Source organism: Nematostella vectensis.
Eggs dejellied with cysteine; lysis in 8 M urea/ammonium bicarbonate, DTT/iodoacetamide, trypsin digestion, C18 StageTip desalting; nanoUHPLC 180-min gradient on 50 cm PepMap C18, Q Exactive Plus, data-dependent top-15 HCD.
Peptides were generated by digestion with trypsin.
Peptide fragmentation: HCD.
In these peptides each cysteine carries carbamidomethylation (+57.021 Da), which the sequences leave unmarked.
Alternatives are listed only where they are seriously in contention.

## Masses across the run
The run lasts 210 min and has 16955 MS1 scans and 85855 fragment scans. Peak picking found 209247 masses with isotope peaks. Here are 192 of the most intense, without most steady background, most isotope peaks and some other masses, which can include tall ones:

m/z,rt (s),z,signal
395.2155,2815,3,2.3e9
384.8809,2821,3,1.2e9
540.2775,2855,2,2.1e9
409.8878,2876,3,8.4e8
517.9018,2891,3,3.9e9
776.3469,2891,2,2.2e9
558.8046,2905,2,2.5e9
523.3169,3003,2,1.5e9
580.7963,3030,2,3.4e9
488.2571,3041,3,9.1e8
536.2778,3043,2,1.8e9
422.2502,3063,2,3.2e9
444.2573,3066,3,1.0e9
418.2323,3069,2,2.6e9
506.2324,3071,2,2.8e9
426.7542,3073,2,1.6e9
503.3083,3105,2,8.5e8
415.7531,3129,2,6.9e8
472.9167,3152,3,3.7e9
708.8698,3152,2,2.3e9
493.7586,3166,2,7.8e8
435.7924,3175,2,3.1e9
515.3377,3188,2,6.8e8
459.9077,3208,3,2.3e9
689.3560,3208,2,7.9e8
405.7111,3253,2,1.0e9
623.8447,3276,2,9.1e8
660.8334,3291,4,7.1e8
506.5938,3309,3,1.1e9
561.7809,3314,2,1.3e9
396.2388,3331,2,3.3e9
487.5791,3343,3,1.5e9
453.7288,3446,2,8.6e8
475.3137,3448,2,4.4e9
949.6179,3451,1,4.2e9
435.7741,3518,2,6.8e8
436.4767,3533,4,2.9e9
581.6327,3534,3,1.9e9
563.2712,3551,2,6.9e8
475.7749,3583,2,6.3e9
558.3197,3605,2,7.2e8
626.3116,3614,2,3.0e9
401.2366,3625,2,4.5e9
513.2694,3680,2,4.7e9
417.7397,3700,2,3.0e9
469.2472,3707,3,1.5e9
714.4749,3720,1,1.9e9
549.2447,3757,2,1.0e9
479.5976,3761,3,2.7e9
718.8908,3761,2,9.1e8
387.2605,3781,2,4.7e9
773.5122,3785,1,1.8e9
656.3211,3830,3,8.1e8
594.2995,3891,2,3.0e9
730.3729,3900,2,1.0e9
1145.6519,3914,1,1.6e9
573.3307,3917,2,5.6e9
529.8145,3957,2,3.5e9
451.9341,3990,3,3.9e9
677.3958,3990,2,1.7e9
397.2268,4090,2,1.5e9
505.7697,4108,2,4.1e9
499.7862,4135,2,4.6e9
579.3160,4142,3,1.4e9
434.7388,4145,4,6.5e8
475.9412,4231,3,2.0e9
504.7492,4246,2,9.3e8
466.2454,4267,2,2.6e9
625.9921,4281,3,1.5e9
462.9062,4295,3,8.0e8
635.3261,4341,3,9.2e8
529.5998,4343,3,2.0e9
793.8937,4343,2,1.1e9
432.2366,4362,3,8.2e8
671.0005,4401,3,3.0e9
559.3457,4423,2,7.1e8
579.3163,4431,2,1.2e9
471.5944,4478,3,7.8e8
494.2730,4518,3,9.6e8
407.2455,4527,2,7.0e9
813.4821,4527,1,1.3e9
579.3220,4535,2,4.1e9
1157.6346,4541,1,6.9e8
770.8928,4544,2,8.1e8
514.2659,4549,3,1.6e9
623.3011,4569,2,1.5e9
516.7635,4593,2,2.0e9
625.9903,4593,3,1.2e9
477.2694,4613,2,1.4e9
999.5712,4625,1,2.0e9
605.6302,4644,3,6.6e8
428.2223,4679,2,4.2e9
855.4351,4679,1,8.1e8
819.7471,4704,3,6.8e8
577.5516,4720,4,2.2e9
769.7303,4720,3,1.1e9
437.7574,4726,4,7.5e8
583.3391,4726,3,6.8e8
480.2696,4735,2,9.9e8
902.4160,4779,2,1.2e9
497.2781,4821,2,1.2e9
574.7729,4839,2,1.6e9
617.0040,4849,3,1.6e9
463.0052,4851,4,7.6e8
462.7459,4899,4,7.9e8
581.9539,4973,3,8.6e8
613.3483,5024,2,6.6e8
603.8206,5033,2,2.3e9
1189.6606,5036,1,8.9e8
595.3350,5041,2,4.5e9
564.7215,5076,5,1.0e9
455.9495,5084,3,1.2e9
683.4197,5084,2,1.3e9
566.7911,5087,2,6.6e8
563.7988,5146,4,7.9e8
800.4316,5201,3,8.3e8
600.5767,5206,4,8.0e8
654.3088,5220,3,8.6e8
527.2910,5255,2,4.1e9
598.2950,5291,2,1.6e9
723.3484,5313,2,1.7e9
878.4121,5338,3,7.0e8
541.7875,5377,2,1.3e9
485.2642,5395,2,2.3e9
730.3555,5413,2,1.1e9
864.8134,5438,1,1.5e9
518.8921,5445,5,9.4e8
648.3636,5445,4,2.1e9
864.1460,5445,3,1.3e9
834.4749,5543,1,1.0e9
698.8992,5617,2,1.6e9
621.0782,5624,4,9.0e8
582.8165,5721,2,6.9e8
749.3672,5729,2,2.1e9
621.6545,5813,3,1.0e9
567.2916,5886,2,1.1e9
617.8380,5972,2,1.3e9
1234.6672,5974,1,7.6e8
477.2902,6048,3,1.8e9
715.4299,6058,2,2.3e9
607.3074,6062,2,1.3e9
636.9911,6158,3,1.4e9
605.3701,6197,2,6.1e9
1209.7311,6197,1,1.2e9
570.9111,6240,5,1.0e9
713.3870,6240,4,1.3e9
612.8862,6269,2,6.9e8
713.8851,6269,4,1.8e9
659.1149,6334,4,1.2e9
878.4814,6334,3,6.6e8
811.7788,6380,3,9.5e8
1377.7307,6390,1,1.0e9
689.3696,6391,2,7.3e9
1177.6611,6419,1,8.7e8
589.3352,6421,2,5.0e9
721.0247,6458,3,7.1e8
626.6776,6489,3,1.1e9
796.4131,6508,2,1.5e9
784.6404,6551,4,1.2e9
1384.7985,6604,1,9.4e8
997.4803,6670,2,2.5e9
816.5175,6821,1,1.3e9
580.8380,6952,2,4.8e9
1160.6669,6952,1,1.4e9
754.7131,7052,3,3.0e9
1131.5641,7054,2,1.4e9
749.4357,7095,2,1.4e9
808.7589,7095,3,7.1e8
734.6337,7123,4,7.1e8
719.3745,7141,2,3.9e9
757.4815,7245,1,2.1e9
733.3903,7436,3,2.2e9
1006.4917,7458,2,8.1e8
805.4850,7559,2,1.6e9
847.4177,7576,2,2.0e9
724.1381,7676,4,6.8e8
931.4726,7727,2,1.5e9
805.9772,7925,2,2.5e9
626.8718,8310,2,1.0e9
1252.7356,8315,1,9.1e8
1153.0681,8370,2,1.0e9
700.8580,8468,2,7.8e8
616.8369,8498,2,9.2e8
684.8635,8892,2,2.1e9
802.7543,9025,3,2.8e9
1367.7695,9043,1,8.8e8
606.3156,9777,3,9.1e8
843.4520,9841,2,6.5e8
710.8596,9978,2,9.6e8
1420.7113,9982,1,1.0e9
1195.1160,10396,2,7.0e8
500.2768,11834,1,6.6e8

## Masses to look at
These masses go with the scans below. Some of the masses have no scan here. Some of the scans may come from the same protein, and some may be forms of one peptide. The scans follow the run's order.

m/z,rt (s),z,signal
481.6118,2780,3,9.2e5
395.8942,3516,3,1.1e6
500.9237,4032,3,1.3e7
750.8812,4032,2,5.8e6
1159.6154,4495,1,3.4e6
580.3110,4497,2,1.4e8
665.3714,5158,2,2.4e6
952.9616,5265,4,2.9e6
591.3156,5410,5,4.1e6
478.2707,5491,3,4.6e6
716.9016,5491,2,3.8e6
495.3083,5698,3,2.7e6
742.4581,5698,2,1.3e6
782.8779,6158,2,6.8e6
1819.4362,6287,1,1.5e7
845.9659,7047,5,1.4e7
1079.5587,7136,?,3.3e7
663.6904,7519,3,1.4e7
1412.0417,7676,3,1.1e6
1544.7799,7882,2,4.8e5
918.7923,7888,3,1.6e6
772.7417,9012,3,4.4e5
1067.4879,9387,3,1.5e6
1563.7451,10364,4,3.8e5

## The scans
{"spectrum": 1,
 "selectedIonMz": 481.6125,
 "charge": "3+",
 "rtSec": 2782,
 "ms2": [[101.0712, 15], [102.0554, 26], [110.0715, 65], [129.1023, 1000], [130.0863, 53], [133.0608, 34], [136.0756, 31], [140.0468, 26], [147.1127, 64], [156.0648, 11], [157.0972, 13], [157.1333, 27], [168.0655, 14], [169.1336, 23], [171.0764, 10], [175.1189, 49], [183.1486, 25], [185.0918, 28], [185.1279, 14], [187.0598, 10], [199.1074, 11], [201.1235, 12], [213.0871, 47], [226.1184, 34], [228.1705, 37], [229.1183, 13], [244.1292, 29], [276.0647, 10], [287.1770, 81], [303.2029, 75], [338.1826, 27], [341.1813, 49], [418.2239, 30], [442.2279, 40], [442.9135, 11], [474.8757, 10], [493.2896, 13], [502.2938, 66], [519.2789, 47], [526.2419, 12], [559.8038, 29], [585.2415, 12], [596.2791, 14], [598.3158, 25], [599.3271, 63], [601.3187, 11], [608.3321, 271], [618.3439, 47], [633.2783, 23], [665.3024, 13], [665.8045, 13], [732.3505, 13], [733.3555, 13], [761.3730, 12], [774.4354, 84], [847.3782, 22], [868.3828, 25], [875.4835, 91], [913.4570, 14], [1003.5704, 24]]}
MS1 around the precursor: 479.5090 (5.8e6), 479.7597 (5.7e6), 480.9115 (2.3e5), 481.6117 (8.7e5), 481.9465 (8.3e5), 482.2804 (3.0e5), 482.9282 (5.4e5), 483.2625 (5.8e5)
Candidates, best first:
1. VKPDKTGVVTDGVK 99%
Fragment ions:
129.1023,y1-H2O+
608.3321,y12++
875.4835,y9+
774.4354,y8+
303.2029,y3+
502.2938,y10++
147.1127,y1+
599.3271,b12++
130.0863,y1-NH3+
341.1813,int KPD
618.3439,y6+
519.2789,y5+
442.2279,int PDKT
228.1705,b2+
559.8038,y11++
598.3158,int PDKTGV
1003.5704,y10+
493.2896,y10-H2O++
601.3187,y6-NH3+

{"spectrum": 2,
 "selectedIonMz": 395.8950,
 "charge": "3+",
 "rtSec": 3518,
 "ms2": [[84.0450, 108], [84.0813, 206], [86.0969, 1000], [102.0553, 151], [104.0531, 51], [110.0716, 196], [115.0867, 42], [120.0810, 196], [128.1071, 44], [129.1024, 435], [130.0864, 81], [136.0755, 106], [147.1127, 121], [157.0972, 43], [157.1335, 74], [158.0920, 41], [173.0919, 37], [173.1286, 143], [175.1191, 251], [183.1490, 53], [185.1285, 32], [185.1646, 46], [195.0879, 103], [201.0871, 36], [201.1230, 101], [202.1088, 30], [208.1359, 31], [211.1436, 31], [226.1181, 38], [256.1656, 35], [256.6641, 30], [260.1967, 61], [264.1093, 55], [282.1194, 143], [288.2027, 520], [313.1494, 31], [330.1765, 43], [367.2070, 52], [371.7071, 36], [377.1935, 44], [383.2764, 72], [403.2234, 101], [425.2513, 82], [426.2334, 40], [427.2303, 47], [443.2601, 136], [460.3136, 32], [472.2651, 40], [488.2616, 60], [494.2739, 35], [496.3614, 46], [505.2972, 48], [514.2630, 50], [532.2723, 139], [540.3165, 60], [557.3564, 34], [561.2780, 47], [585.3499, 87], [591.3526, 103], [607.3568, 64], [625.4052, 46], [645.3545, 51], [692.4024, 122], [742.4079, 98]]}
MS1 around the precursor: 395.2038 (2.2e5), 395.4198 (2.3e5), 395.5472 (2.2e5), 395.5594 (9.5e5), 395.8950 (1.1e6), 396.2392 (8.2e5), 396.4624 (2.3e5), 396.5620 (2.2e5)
Candidates, best first:
1. SNKLPLEDIR with an M+1 precursor 99%
Fragment ions:
86.0969,immonium L/I
288.2027,y2+
175.1191,y1+
84.0813,immonium K-NH3
102.0553,immonium E
532.2723,y4+
443.2601,b4+
84.0450,immonium E-H2O
742.4079,y6+
425.2513,b4-H2O+
540.3165,b5+
183.1490,int LP-CO
645.3545,y5+
514.2630,y4-H2O+
330.1765,b3+
158.0920,y1-NH3+
426.2334,b4-NH3+
371.7071,y6++
313.1494,b3-NH3+
211.1436,int LP

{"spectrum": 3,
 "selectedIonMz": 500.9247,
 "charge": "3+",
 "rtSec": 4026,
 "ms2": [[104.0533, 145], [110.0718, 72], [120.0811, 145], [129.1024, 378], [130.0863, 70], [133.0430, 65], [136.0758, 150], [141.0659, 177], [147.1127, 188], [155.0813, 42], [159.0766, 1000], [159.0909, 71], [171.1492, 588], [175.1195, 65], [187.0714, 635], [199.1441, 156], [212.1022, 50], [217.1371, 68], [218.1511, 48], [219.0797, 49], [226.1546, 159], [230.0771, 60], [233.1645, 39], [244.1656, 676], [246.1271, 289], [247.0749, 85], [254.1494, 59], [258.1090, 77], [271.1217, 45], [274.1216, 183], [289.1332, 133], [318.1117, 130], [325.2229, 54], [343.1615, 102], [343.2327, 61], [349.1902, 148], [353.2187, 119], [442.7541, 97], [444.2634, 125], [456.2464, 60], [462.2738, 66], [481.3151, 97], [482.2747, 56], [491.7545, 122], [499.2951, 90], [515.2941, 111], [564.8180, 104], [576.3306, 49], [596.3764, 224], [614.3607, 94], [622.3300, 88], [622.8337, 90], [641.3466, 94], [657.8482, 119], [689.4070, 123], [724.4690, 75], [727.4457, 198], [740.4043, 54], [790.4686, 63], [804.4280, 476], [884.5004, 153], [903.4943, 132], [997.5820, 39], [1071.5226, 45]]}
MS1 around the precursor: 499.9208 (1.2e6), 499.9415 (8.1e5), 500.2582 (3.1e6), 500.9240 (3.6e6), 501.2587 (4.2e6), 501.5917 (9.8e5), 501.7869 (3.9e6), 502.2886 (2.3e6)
Candidates, best first:
1. DAADMICKPGVVPK 99%
Fragment ions:
159.0766,a2+
244.1656,y2+
187.0714,b2+
129.1024,y1-H2O+
596.3764,y6+
147.1127,y1+
226.1546,y2-H2O+
884.5004,y8+
104.0533,immonium M
318.1117,int ADM
353.2187,int PGVV
657.8482,y12++
564.8180,y10++
442.7541,y8++
622.8337,y11++ isotope
499.2951,y9++
622.3300,y11++
258.1090,b3+
724.4690,y7+
130.0863,y1-NH3+
133.0430,immonium C(cam)
343.2327,y3+
254.1494,int PGV
325.2229,y3-H2O+
997.5820,y9+

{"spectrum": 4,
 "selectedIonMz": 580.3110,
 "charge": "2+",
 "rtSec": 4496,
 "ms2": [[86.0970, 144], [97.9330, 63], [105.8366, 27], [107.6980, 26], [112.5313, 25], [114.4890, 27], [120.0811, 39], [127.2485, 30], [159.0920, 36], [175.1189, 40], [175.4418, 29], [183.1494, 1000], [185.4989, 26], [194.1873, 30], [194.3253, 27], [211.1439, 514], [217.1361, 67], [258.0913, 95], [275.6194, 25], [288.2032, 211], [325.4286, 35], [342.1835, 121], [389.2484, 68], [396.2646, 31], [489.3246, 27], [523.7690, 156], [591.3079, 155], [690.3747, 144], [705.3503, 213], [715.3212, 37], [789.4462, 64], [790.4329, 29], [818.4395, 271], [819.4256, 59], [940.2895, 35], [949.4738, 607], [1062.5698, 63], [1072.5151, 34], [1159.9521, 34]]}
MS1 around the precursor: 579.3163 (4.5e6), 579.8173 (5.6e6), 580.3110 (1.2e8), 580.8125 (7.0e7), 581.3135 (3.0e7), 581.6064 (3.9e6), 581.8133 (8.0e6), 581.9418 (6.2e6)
Candidates, best first:
1. LPCVVSTDLR 99%
Fragment ions:
183.1494,a2+
949.4738,y8+
211.1439,b2+
288.2032,y2+
523.7690,y9++
591.3079,y5+
86.0970,immonium L/I
690.3747,y6+
258.0913,int PC
789.4462,y7+
175.1189,y1+
Probable co-eluting peptide: PIMLNSDLTR/2 at m/z 580.31, with b3+ 342.1835, y3+ 389.2484, y6+ 705.3503, y7+ 818.4395

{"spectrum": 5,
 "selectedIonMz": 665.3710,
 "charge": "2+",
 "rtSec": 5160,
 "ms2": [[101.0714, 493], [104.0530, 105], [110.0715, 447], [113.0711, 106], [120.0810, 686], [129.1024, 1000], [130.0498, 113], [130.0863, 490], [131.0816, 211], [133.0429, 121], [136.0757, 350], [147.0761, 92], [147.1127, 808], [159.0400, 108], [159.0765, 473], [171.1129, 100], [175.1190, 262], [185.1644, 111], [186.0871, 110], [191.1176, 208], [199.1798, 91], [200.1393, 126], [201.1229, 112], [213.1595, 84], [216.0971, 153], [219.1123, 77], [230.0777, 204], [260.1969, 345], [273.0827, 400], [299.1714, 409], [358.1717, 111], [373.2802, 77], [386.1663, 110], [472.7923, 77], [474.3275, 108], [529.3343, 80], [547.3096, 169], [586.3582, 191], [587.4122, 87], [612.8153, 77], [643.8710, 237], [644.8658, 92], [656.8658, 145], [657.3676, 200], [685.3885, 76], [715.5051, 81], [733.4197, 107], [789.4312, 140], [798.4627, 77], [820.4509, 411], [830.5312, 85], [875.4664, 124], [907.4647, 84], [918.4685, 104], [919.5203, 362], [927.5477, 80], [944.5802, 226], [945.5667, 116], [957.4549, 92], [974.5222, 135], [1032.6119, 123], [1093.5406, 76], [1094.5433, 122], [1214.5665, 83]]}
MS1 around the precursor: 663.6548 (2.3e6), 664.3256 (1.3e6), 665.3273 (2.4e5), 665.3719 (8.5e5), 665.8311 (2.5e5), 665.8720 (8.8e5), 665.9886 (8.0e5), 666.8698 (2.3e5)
Candidates, best first:
1. [Carbamyl]-DNLNDKLTLIK 90%
Fragment ions:
129.1024,y1-H2O+
147.1127,y1+
130.0863,y1-NH3+
273.0827,b2+
260.1969,y2+
944.5802,y8+
586.3582,y10++
358.1717,a3+
386.1663,b3+
159.0400,b1+
474.3275,y4+
957.4549,b8+
587.4122,y5+
830.5312,y7+
715.5051,y6+
529.3343,y9++
927.5477,y8-NH3+
472.7923,y8++
373.2802,y3+

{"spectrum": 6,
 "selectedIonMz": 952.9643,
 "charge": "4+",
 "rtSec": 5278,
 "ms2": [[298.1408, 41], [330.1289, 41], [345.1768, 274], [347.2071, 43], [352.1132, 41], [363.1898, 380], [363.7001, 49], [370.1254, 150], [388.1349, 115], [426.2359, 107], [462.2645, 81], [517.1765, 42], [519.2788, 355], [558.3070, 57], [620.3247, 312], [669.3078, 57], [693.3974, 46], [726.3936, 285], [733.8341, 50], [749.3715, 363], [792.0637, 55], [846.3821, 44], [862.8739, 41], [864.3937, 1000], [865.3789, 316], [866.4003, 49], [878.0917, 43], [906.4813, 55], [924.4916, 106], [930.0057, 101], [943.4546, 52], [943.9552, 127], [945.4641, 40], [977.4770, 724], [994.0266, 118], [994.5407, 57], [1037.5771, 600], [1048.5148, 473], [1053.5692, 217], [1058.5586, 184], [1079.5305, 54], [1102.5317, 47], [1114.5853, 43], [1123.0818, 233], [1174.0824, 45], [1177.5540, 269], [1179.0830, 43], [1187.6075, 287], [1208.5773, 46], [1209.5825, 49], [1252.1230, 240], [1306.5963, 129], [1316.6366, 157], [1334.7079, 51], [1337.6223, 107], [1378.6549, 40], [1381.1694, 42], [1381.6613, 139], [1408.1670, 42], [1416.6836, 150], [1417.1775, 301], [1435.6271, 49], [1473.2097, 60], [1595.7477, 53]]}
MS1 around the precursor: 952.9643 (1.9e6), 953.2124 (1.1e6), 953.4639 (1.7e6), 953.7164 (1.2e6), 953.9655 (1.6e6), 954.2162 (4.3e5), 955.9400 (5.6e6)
Candidates, best first:
1. FKAPNPAPTIPEAKPAVEQEEEEEEAIDETGVESK 99%
Fragment ions:
864.3937,y8+
977.4770,y9+
1037.5771,b10+
1048.5148,y10+
363.1898,y3+
749.3715,y7+
519.2788,y5+
620.3247,y6+
1417.1775,b26++ isotope
1187.6075,b22++
726.3936,b7+
345.1768,y3-H2O+
1177.5540,y11+
1252.1230,b23++
1123.0818,b21++
1058.5586,b20++
1316.6366,b24++
370.1254,int EEE-H2O
1416.6836,b26++
1306.5963,y12+
994.0266,b19++
388.1349,int EEE
426.2359,int PEAK
924.4916,b9+
930.0057,b18++
462.2645,y4+
1473.2097,b27++
558.3070,b5+
906.4813,b9-H2O+
792.0637,b22+++
1334.7079,b13+
1435.6271,y13+
363.7001,b7++
846.3821,y8-H2O+
878.0917,b24+++
347.2071,b3+
1179.0830,b22-NH3++
1381.1694,b25++
517.1765,int EEEE
1408.1670,b26-NH3++
330.1289,int EEA
298.1408,int PEA

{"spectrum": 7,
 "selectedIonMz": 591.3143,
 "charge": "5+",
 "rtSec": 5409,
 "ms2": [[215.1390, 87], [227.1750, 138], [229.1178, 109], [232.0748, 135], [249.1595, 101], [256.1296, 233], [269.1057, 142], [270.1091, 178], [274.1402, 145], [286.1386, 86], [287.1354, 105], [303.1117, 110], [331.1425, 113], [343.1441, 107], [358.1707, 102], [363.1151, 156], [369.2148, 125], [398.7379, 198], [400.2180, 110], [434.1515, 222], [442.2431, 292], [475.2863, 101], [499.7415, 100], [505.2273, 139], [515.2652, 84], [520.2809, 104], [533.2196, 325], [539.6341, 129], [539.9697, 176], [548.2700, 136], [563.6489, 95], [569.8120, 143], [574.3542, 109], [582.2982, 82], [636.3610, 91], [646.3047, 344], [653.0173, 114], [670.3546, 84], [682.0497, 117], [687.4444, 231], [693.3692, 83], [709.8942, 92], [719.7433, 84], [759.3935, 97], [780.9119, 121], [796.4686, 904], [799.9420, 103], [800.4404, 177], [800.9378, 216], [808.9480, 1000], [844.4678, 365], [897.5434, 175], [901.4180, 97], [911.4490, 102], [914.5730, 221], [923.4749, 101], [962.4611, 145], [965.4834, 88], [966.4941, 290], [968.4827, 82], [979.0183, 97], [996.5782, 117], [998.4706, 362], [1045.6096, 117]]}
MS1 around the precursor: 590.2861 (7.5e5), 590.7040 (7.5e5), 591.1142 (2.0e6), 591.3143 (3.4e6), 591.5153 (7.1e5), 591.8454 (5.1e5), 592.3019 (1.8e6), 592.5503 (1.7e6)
Candidates, best first: no confident match

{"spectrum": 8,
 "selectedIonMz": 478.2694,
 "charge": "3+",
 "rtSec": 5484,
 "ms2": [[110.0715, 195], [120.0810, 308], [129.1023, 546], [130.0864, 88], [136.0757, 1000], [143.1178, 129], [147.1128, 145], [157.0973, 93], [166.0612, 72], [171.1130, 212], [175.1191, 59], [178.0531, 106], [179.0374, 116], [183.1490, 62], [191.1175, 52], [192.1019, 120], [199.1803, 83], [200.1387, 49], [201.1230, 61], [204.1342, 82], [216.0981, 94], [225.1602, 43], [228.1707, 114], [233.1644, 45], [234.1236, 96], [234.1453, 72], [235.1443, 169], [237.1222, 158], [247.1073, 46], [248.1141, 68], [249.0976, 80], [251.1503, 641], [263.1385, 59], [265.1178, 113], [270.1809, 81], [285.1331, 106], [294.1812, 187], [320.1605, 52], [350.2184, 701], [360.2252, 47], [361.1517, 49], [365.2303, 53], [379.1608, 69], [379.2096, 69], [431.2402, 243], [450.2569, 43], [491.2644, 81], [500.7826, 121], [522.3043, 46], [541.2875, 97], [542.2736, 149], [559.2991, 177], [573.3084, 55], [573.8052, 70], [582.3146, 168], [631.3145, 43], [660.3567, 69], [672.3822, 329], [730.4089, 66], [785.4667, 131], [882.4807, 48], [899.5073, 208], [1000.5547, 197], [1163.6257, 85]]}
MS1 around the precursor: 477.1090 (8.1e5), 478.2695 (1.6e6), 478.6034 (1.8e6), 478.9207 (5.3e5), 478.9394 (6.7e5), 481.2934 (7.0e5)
Candidates, best first:
1. LGVYTNLLQHFK 99%
Fragment ions:
136.0757,immonium Y
129.1023,y1-H2O+
672.3822,y5+
120.0810,immonium F
431.2402,y3+
171.1130,b2+
899.5073,y7+
1000.5547,y8+
110.0715,immonium H
294.1812,y2+
559.2991,y4+
235.1443,int VY-CO
582.3146,y9++
237.1222,int YT-CO
542.2736,y4-NH3+
147.1128,y1+
785.4667,y6+
143.1178,a2+
500.7826,y8++
265.1178,int YT
285.1331,int HF
541.2875,y4-H2O+
216.0981,int TN
157.0973,int GV
130.0864,y1-NH3+
1163.6257,y9+
270.1809,b3+
573.8052,y9-NH3++
379.1608,int YTN
379.2096,int LQH
660.3567,y11++
263.1385,int VY
573.3084,y9-H2O++
320.1605,int GVY
361.1517,int YTN-H2O
882.4807,y7-NH3+
247.1073,int YT-H2O
450.2569,y7++
631.3145,b6-NH3+

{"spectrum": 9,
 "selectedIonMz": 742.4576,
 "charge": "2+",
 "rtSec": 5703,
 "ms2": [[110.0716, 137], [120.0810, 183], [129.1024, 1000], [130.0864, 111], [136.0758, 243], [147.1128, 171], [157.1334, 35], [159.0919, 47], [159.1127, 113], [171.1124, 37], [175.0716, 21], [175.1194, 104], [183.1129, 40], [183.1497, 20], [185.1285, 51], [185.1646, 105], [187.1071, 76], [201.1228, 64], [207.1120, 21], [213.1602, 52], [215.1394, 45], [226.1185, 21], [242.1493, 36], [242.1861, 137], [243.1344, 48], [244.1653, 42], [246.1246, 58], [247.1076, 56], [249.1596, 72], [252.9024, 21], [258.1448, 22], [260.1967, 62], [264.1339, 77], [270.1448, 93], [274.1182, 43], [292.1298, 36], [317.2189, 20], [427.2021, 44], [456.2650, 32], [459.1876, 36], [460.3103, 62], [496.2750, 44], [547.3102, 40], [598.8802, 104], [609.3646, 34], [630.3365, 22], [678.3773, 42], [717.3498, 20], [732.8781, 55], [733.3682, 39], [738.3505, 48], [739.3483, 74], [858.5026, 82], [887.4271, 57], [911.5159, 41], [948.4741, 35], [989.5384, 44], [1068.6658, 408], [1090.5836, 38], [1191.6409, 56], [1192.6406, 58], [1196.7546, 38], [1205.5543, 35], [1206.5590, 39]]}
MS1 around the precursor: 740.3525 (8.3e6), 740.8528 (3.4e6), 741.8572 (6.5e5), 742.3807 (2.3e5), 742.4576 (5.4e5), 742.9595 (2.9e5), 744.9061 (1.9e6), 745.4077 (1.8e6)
Candidates, best first:
1. SSIKPDVLAISLIK 99%
Fragment ions:
129.1024,y1-H2O+
1068.6658,y10+
147.1128,y1+
242.1861,y2-H2O+
130.0864,y1-NH3+
598.8802,y11++
270.1448,b3-H2O+
460.3103,y4+
260.1967,y2+
496.2750,b5-NH3+
911.5159,b9+
547.3102,b11-H2O++
1196.7546,y11+
609.3646,int PDVLAI
456.2650,b9++
175.0716,b2+

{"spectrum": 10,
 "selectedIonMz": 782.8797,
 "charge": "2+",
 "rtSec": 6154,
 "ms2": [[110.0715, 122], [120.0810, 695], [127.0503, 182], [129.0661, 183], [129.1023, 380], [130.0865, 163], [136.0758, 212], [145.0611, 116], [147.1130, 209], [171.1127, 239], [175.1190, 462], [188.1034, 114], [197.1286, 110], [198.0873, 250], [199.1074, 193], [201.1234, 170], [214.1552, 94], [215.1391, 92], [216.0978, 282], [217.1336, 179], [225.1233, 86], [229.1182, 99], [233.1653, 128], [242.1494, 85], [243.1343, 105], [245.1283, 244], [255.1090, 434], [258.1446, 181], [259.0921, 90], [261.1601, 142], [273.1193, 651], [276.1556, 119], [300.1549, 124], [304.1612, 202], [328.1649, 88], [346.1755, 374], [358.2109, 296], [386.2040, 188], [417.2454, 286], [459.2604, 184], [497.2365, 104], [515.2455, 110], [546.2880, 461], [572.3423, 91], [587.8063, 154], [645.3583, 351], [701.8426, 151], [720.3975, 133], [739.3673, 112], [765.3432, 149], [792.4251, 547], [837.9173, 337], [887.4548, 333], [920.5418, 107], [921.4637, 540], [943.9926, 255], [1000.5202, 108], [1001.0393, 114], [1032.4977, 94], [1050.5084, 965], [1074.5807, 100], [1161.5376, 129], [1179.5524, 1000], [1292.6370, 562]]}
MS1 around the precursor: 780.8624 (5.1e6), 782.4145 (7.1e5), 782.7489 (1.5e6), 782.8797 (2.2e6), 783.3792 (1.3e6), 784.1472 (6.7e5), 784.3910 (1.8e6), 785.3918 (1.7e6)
Candidates, best first:
1. GSQLEEEFVELER 99%
Fragment ions:
1179.5524,y9+
1050.5084,y8+
120.0810,immonium F
273.1193,b3+
1292.6370,y10+
792.4251,y6+
921.4637,y7+
175.1190,y1+
546.2880,y4+
255.1090,b3-H2O+
645.3583,y5+
358.2109,a4+
417.2454,y3+
216.0978,int SQ
198.0873,int SQ-H2O
304.1612,y2+
386.2040,b4+
127.0503,b2-H2O+
201.1234,int VE-CO
701.8426,y11-H2O++
1161.5376,y9-H2O+
145.0611,b2+
188.1034,int SQ-CO
515.2455,b5+
243.1343,int LE
497.2365,b5-H2O+
229.1182,int VE
1032.4977,y8-H2O+
214.1552,int QL-CO
215.1391,int LE-CO
259.0921,int EE
225.1233,int LE-H2O
242.1494,int QL

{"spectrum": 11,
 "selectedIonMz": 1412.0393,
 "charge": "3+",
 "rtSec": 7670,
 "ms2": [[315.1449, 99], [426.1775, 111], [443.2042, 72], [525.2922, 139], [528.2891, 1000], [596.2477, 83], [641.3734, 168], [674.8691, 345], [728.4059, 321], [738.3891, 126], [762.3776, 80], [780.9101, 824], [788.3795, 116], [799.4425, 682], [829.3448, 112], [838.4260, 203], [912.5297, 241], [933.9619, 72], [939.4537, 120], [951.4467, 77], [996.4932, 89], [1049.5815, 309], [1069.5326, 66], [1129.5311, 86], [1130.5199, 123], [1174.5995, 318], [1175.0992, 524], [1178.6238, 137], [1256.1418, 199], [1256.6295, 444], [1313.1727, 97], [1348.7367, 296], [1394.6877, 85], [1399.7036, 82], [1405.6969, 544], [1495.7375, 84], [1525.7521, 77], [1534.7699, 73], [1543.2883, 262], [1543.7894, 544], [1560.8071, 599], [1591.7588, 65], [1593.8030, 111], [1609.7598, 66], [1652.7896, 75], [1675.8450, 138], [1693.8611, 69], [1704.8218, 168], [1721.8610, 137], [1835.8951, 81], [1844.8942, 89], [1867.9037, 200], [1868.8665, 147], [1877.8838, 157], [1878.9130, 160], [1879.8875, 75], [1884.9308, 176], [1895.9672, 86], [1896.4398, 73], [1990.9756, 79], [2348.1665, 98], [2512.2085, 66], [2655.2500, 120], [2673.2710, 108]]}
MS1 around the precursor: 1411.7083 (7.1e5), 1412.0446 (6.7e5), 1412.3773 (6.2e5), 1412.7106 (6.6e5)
Candidates, best first: unknown

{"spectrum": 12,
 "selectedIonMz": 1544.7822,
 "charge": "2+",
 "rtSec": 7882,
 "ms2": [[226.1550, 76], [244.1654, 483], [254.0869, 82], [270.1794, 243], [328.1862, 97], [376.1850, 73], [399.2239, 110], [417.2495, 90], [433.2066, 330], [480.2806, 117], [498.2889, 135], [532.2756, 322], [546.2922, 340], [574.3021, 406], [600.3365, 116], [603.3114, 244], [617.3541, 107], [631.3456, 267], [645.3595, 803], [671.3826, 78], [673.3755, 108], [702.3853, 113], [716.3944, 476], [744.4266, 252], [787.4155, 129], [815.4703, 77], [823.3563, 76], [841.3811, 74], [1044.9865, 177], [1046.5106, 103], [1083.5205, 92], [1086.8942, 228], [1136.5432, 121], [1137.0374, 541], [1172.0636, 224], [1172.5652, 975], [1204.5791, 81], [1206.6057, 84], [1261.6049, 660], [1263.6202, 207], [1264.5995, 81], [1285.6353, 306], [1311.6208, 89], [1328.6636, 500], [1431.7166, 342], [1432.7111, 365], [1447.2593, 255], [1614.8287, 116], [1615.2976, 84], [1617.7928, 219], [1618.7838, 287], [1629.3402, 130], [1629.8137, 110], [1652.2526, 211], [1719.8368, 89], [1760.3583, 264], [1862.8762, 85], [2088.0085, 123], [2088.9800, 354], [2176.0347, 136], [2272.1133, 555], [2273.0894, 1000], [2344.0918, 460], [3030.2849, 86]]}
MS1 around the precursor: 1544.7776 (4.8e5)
Candidates, best first:
1. VAVLDFVAPSPQ[Deamidated]GSTWGIGGTCVNVGCIPK with an M+1 precursor 60%
2. VAVLDFVAPSPQGSTWGIGGTCVNVGCIPK with an M+2 precursor 30%
Either deamidation, or the instrument picked a heavier isotope.
Fragment ions (top candidate):
2273.0894,y22+
1172.5652,y23++
645.3595,b6+
1261.6049,y12+
1137.0374,y22++
244.1654,y2+
2344.0918,y23+
574.3021,y5+
1432.7111,y14+ isotope
2088.9800,y20+
1431.7166,y14+
433.2066,int DFVA
1618.7838,y15+ isotope
744.4266,b7+
270.1794,b3+
1617.7928,y15+
1044.9865,y20++
2176.0347,y21+
498.2889,b5+
787.4155,y7+
480.2806,b5-H2O+
399.2239,int AVLD
673.3755,y6+
1046.5106,y9+
328.1862,int VLD
1862.8762,y18+
1204.5791,y11+
815.4703,b8+
226.1550,y2-H2O+
376.1850,int LDF

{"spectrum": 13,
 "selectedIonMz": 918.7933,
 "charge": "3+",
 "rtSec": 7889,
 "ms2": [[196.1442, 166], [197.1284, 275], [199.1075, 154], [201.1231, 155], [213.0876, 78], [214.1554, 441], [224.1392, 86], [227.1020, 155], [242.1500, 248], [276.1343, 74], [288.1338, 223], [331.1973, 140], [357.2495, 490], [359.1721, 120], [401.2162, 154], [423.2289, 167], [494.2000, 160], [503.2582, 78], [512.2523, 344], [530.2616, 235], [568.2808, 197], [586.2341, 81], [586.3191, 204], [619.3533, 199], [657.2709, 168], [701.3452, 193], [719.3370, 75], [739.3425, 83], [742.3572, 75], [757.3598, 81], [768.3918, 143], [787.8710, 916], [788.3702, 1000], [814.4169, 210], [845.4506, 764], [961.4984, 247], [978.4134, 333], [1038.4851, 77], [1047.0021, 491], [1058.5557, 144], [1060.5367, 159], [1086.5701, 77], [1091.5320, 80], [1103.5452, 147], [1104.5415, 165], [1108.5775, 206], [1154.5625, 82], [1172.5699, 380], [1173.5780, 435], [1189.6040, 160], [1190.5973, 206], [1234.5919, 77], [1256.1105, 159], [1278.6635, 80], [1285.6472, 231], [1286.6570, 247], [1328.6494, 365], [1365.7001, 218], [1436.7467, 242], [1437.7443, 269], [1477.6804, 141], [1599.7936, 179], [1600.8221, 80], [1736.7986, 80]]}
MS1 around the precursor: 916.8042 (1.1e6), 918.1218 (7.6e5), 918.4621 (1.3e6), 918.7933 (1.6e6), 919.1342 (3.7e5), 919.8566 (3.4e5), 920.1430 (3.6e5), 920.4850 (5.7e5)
Candidates, best first:
1. QLGFTLPDSGHYASGIFFLDNDPIK with an M+2 precursor 99%
Fragment ions:
1047.0021,y19++
357.2495,y3+
214.1554,a2+
1437.7443,y13+ isotope
242.1500,b2+
961.4984,y8+
1436.7467,y13+
530.2616,b5-NH3+
1365.7001,y12+
1108.5775,y9+
586.3191,y5+
568.2808,b11-H2O++
701.3452,y6+
1599.7936,y14+
494.2000,int PDSGH
1256.1105,y23++
1103.5452,y20++
224.1392,b2-H2O+
757.3598,b15-H2O++
1278.6635,y11+
1091.5320,y9-NH3+
1038.4851,y19-NH3++

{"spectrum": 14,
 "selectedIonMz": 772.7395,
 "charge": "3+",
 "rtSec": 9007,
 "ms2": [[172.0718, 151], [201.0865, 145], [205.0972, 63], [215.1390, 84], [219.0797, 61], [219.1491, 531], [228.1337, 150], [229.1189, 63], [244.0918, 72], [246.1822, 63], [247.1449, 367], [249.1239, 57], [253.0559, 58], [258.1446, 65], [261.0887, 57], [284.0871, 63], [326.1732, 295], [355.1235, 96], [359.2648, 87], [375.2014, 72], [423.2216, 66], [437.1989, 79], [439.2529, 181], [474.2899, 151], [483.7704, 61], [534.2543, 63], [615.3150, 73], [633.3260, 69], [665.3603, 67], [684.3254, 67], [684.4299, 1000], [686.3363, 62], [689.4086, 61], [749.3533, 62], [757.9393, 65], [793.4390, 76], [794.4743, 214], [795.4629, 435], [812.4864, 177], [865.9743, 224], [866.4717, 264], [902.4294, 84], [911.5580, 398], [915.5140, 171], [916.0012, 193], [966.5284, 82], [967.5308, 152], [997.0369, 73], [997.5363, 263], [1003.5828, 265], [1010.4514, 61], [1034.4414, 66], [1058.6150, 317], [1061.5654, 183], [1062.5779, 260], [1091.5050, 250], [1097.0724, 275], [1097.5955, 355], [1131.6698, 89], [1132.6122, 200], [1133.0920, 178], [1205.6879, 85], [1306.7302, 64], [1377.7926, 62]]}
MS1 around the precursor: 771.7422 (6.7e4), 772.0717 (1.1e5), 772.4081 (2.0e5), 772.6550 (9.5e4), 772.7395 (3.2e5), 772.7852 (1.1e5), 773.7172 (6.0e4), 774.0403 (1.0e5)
Candidates, best first:
1. FVMGGLSGMGATFFVQPLDLVK with an M+2 precursor 99%
Fragment ions:
684.4299,y6+
219.1491,a2+
795.4629,y7-NH3+
911.5580,y8+
247.1449,b2+
1058.6150,y9+
326.1732,int PLD
1091.5050,b12-H2O+
794.4743,y7-H2O+
439.2529,int PLDL
812.4864,y7+
474.2899,y4+
228.1337,int VQ
359.2648,y3+
1205.6879,y10+
375.2014,int FVQ
258.1446,int GLS
1306.7302,y11+
246.1822,y2+
229.1189,int LD
749.3533,b8+
1377.7926,y12+
249.1239,int TF

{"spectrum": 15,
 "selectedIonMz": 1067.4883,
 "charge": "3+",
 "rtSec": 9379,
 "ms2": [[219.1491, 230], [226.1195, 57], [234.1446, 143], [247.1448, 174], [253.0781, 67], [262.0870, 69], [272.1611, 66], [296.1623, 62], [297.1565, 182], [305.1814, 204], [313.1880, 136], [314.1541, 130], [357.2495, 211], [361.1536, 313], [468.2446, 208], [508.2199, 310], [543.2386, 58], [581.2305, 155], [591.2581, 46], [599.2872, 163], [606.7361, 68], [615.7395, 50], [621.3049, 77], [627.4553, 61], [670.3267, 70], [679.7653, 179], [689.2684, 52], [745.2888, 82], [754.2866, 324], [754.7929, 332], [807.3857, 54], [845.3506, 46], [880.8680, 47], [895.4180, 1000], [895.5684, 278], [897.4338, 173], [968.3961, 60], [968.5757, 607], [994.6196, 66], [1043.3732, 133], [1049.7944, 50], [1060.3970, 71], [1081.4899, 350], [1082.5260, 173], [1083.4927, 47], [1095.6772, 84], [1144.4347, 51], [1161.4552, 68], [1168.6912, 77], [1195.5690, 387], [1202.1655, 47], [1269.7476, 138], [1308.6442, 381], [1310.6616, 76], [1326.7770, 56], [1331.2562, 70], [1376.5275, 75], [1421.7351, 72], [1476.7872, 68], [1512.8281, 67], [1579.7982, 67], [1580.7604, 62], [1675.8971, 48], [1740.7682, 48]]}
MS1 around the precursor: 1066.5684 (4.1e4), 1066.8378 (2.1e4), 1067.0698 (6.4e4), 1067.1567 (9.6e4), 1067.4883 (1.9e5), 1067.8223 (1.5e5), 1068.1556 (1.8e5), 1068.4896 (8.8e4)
Candidates, best first:
1. QAIDDDCNQTSQMLSAILNWPQAMYASK with an M+1 precursor 98%
Fragment ions:
895.4180,y8+
1195.5690,y10+
1308.6442,y11+
468.2446,y4+
305.1814,y3+
297.1565,int PQA
599.2872,y5+
234.1446,y2+
313.1880,b3+
1043.3732,b9-NH3+
1376.5275,b12+
1421.7351,y12+
1060.3970,b9+
670.3267,y6+
1161.4552,b10+
1579.7982,y14+
272.1611,int LSA
296.1623,b3-NH3+
543.2386,b5+
1144.4347,b10-NH3+
591.2581,int PQAMY

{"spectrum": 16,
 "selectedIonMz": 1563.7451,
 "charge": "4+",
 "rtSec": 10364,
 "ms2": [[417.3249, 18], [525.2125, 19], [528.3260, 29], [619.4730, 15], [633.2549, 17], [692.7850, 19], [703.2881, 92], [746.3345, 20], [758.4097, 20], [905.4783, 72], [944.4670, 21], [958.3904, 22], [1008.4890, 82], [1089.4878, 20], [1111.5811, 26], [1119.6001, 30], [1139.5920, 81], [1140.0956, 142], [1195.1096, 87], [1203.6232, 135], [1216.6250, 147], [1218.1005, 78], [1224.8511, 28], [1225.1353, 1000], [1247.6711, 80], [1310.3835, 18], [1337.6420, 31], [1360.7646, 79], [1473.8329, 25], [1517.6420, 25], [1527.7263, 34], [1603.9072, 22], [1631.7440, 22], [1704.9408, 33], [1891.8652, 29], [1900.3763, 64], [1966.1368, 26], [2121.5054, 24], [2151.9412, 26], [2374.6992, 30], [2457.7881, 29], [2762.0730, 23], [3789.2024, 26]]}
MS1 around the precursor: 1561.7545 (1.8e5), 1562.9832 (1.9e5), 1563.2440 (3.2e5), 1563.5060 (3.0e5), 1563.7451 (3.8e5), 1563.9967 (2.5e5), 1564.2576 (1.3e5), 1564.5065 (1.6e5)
Candidates, best first: none found

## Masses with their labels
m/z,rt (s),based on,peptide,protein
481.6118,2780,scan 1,VKPDKTGVVTDGVK,Electron transfer flavoprotein subunit beta (A7SRQ1)
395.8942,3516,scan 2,SNKLPLEDIR with an M+1 precursor,Endophilin-A (A7SYP4)
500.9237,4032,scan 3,DAADMICKPGVVPK,Choline transporter-like protein (A7RWE1)
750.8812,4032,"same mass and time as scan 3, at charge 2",DAADMICKPGVVPK,Choline transporter-like protein (A7RWE1)
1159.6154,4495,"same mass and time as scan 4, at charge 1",LPCVVSTDLR,Electron transfer flavoprotein subunit beta (A7SRQ1)
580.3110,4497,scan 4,LPCVVSTDLR,Electron transfer flavoprotein subunit beta (A7SRQ1)
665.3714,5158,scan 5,[Carbamyl]-DNLNDKLTLIK,Choline transporter-like protein (A7RWE1)
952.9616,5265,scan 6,FKAPNPAPTIPEAKPAVEQEEEEEEAIDETGVESK,NAC-A/B domain-containing protein (A7RRQ8)
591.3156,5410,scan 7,unlabelled,-
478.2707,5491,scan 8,LGVYTNLLQHFK,Mitochondrial 2-oxoglutarate/malate carrier protein (A7RL59)
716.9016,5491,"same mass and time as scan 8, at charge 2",LGVYTNLLQHFK,Mitochondrial 2-oxoglutarate/malate carrier protein (A7RL59)
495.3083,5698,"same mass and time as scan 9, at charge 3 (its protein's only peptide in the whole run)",SSIKPDVLAISLIK,Glycerol-3-phosphate dehydrogenase [NAD(+)] (A7RUV1) (rests on one peptide)
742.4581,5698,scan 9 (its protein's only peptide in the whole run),SSIKPDVLAISLIK,Glycerol-3-phosphate dehydrogenase [NAD(+)] (A7RUV1) (rests on one peptide)
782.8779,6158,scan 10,GSQLEEEFVELER,Endophilin-A (A7SYP4)
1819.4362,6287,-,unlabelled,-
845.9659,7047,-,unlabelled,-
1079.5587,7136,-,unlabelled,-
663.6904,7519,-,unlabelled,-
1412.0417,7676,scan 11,unlabelled,-
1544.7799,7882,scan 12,VAVLDFVAPSPQ[Deamidated]GSTWGIGGTCVNVGCIPK with an M+1 precursor (uncertain),thioredoxin-disulfide reductase (NADPH) (A7RPR5)
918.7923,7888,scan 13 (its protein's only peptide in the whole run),QLGFTLPDSGHYASGIFFLDNDPIK with an M+2 precursor,glutamate synthase (ferredoxin) (A7SC80) (rests on one peptide)
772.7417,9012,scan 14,FVMGGLSGMGATFFVQPLDLVK with an M+2 precursor,Mitochondrial 2-oxoglutarate/malate carrier protein (A7RL59)
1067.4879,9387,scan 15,QAIDDDCNQTSQMLSAILNWPQAMYASK with an M+1 precursor,Electron transfer flavoprotein subunit beta (A7SRQ1)
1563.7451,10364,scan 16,unlabelled,-

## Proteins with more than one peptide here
- Scans 1, 4 and 15: 3 peptides of Electron transfer flavoprotein subunit beta (NEMVEDRAFT_v1g192806, A7SRQ1). These scans cover residues 22-35, 125-152 and 177-186 of its 255 residues.
- Scans 2 and 10: 2 peptides of Endophilin-A (NEMVEDRAFT_v1g194841, A7SYP4). These scans cover residues 26-38 and 175-184 of its 348 residues.
- Scans 3 and 5: 2 peptides of Choline transporter-like protein (NEMVEDRAFT_v1g241158, A7RWE1). These scans cover residues 123-147 of its 651 residues.
- Scans 8 and 14: 2 peptides of Mitochondrial 2-oxoglutarate/malate carrier protein (NEMVEDRAFT_v1g239058, A7RL59). These scans cover residues 14-35 and 88-99 of its 307 residues.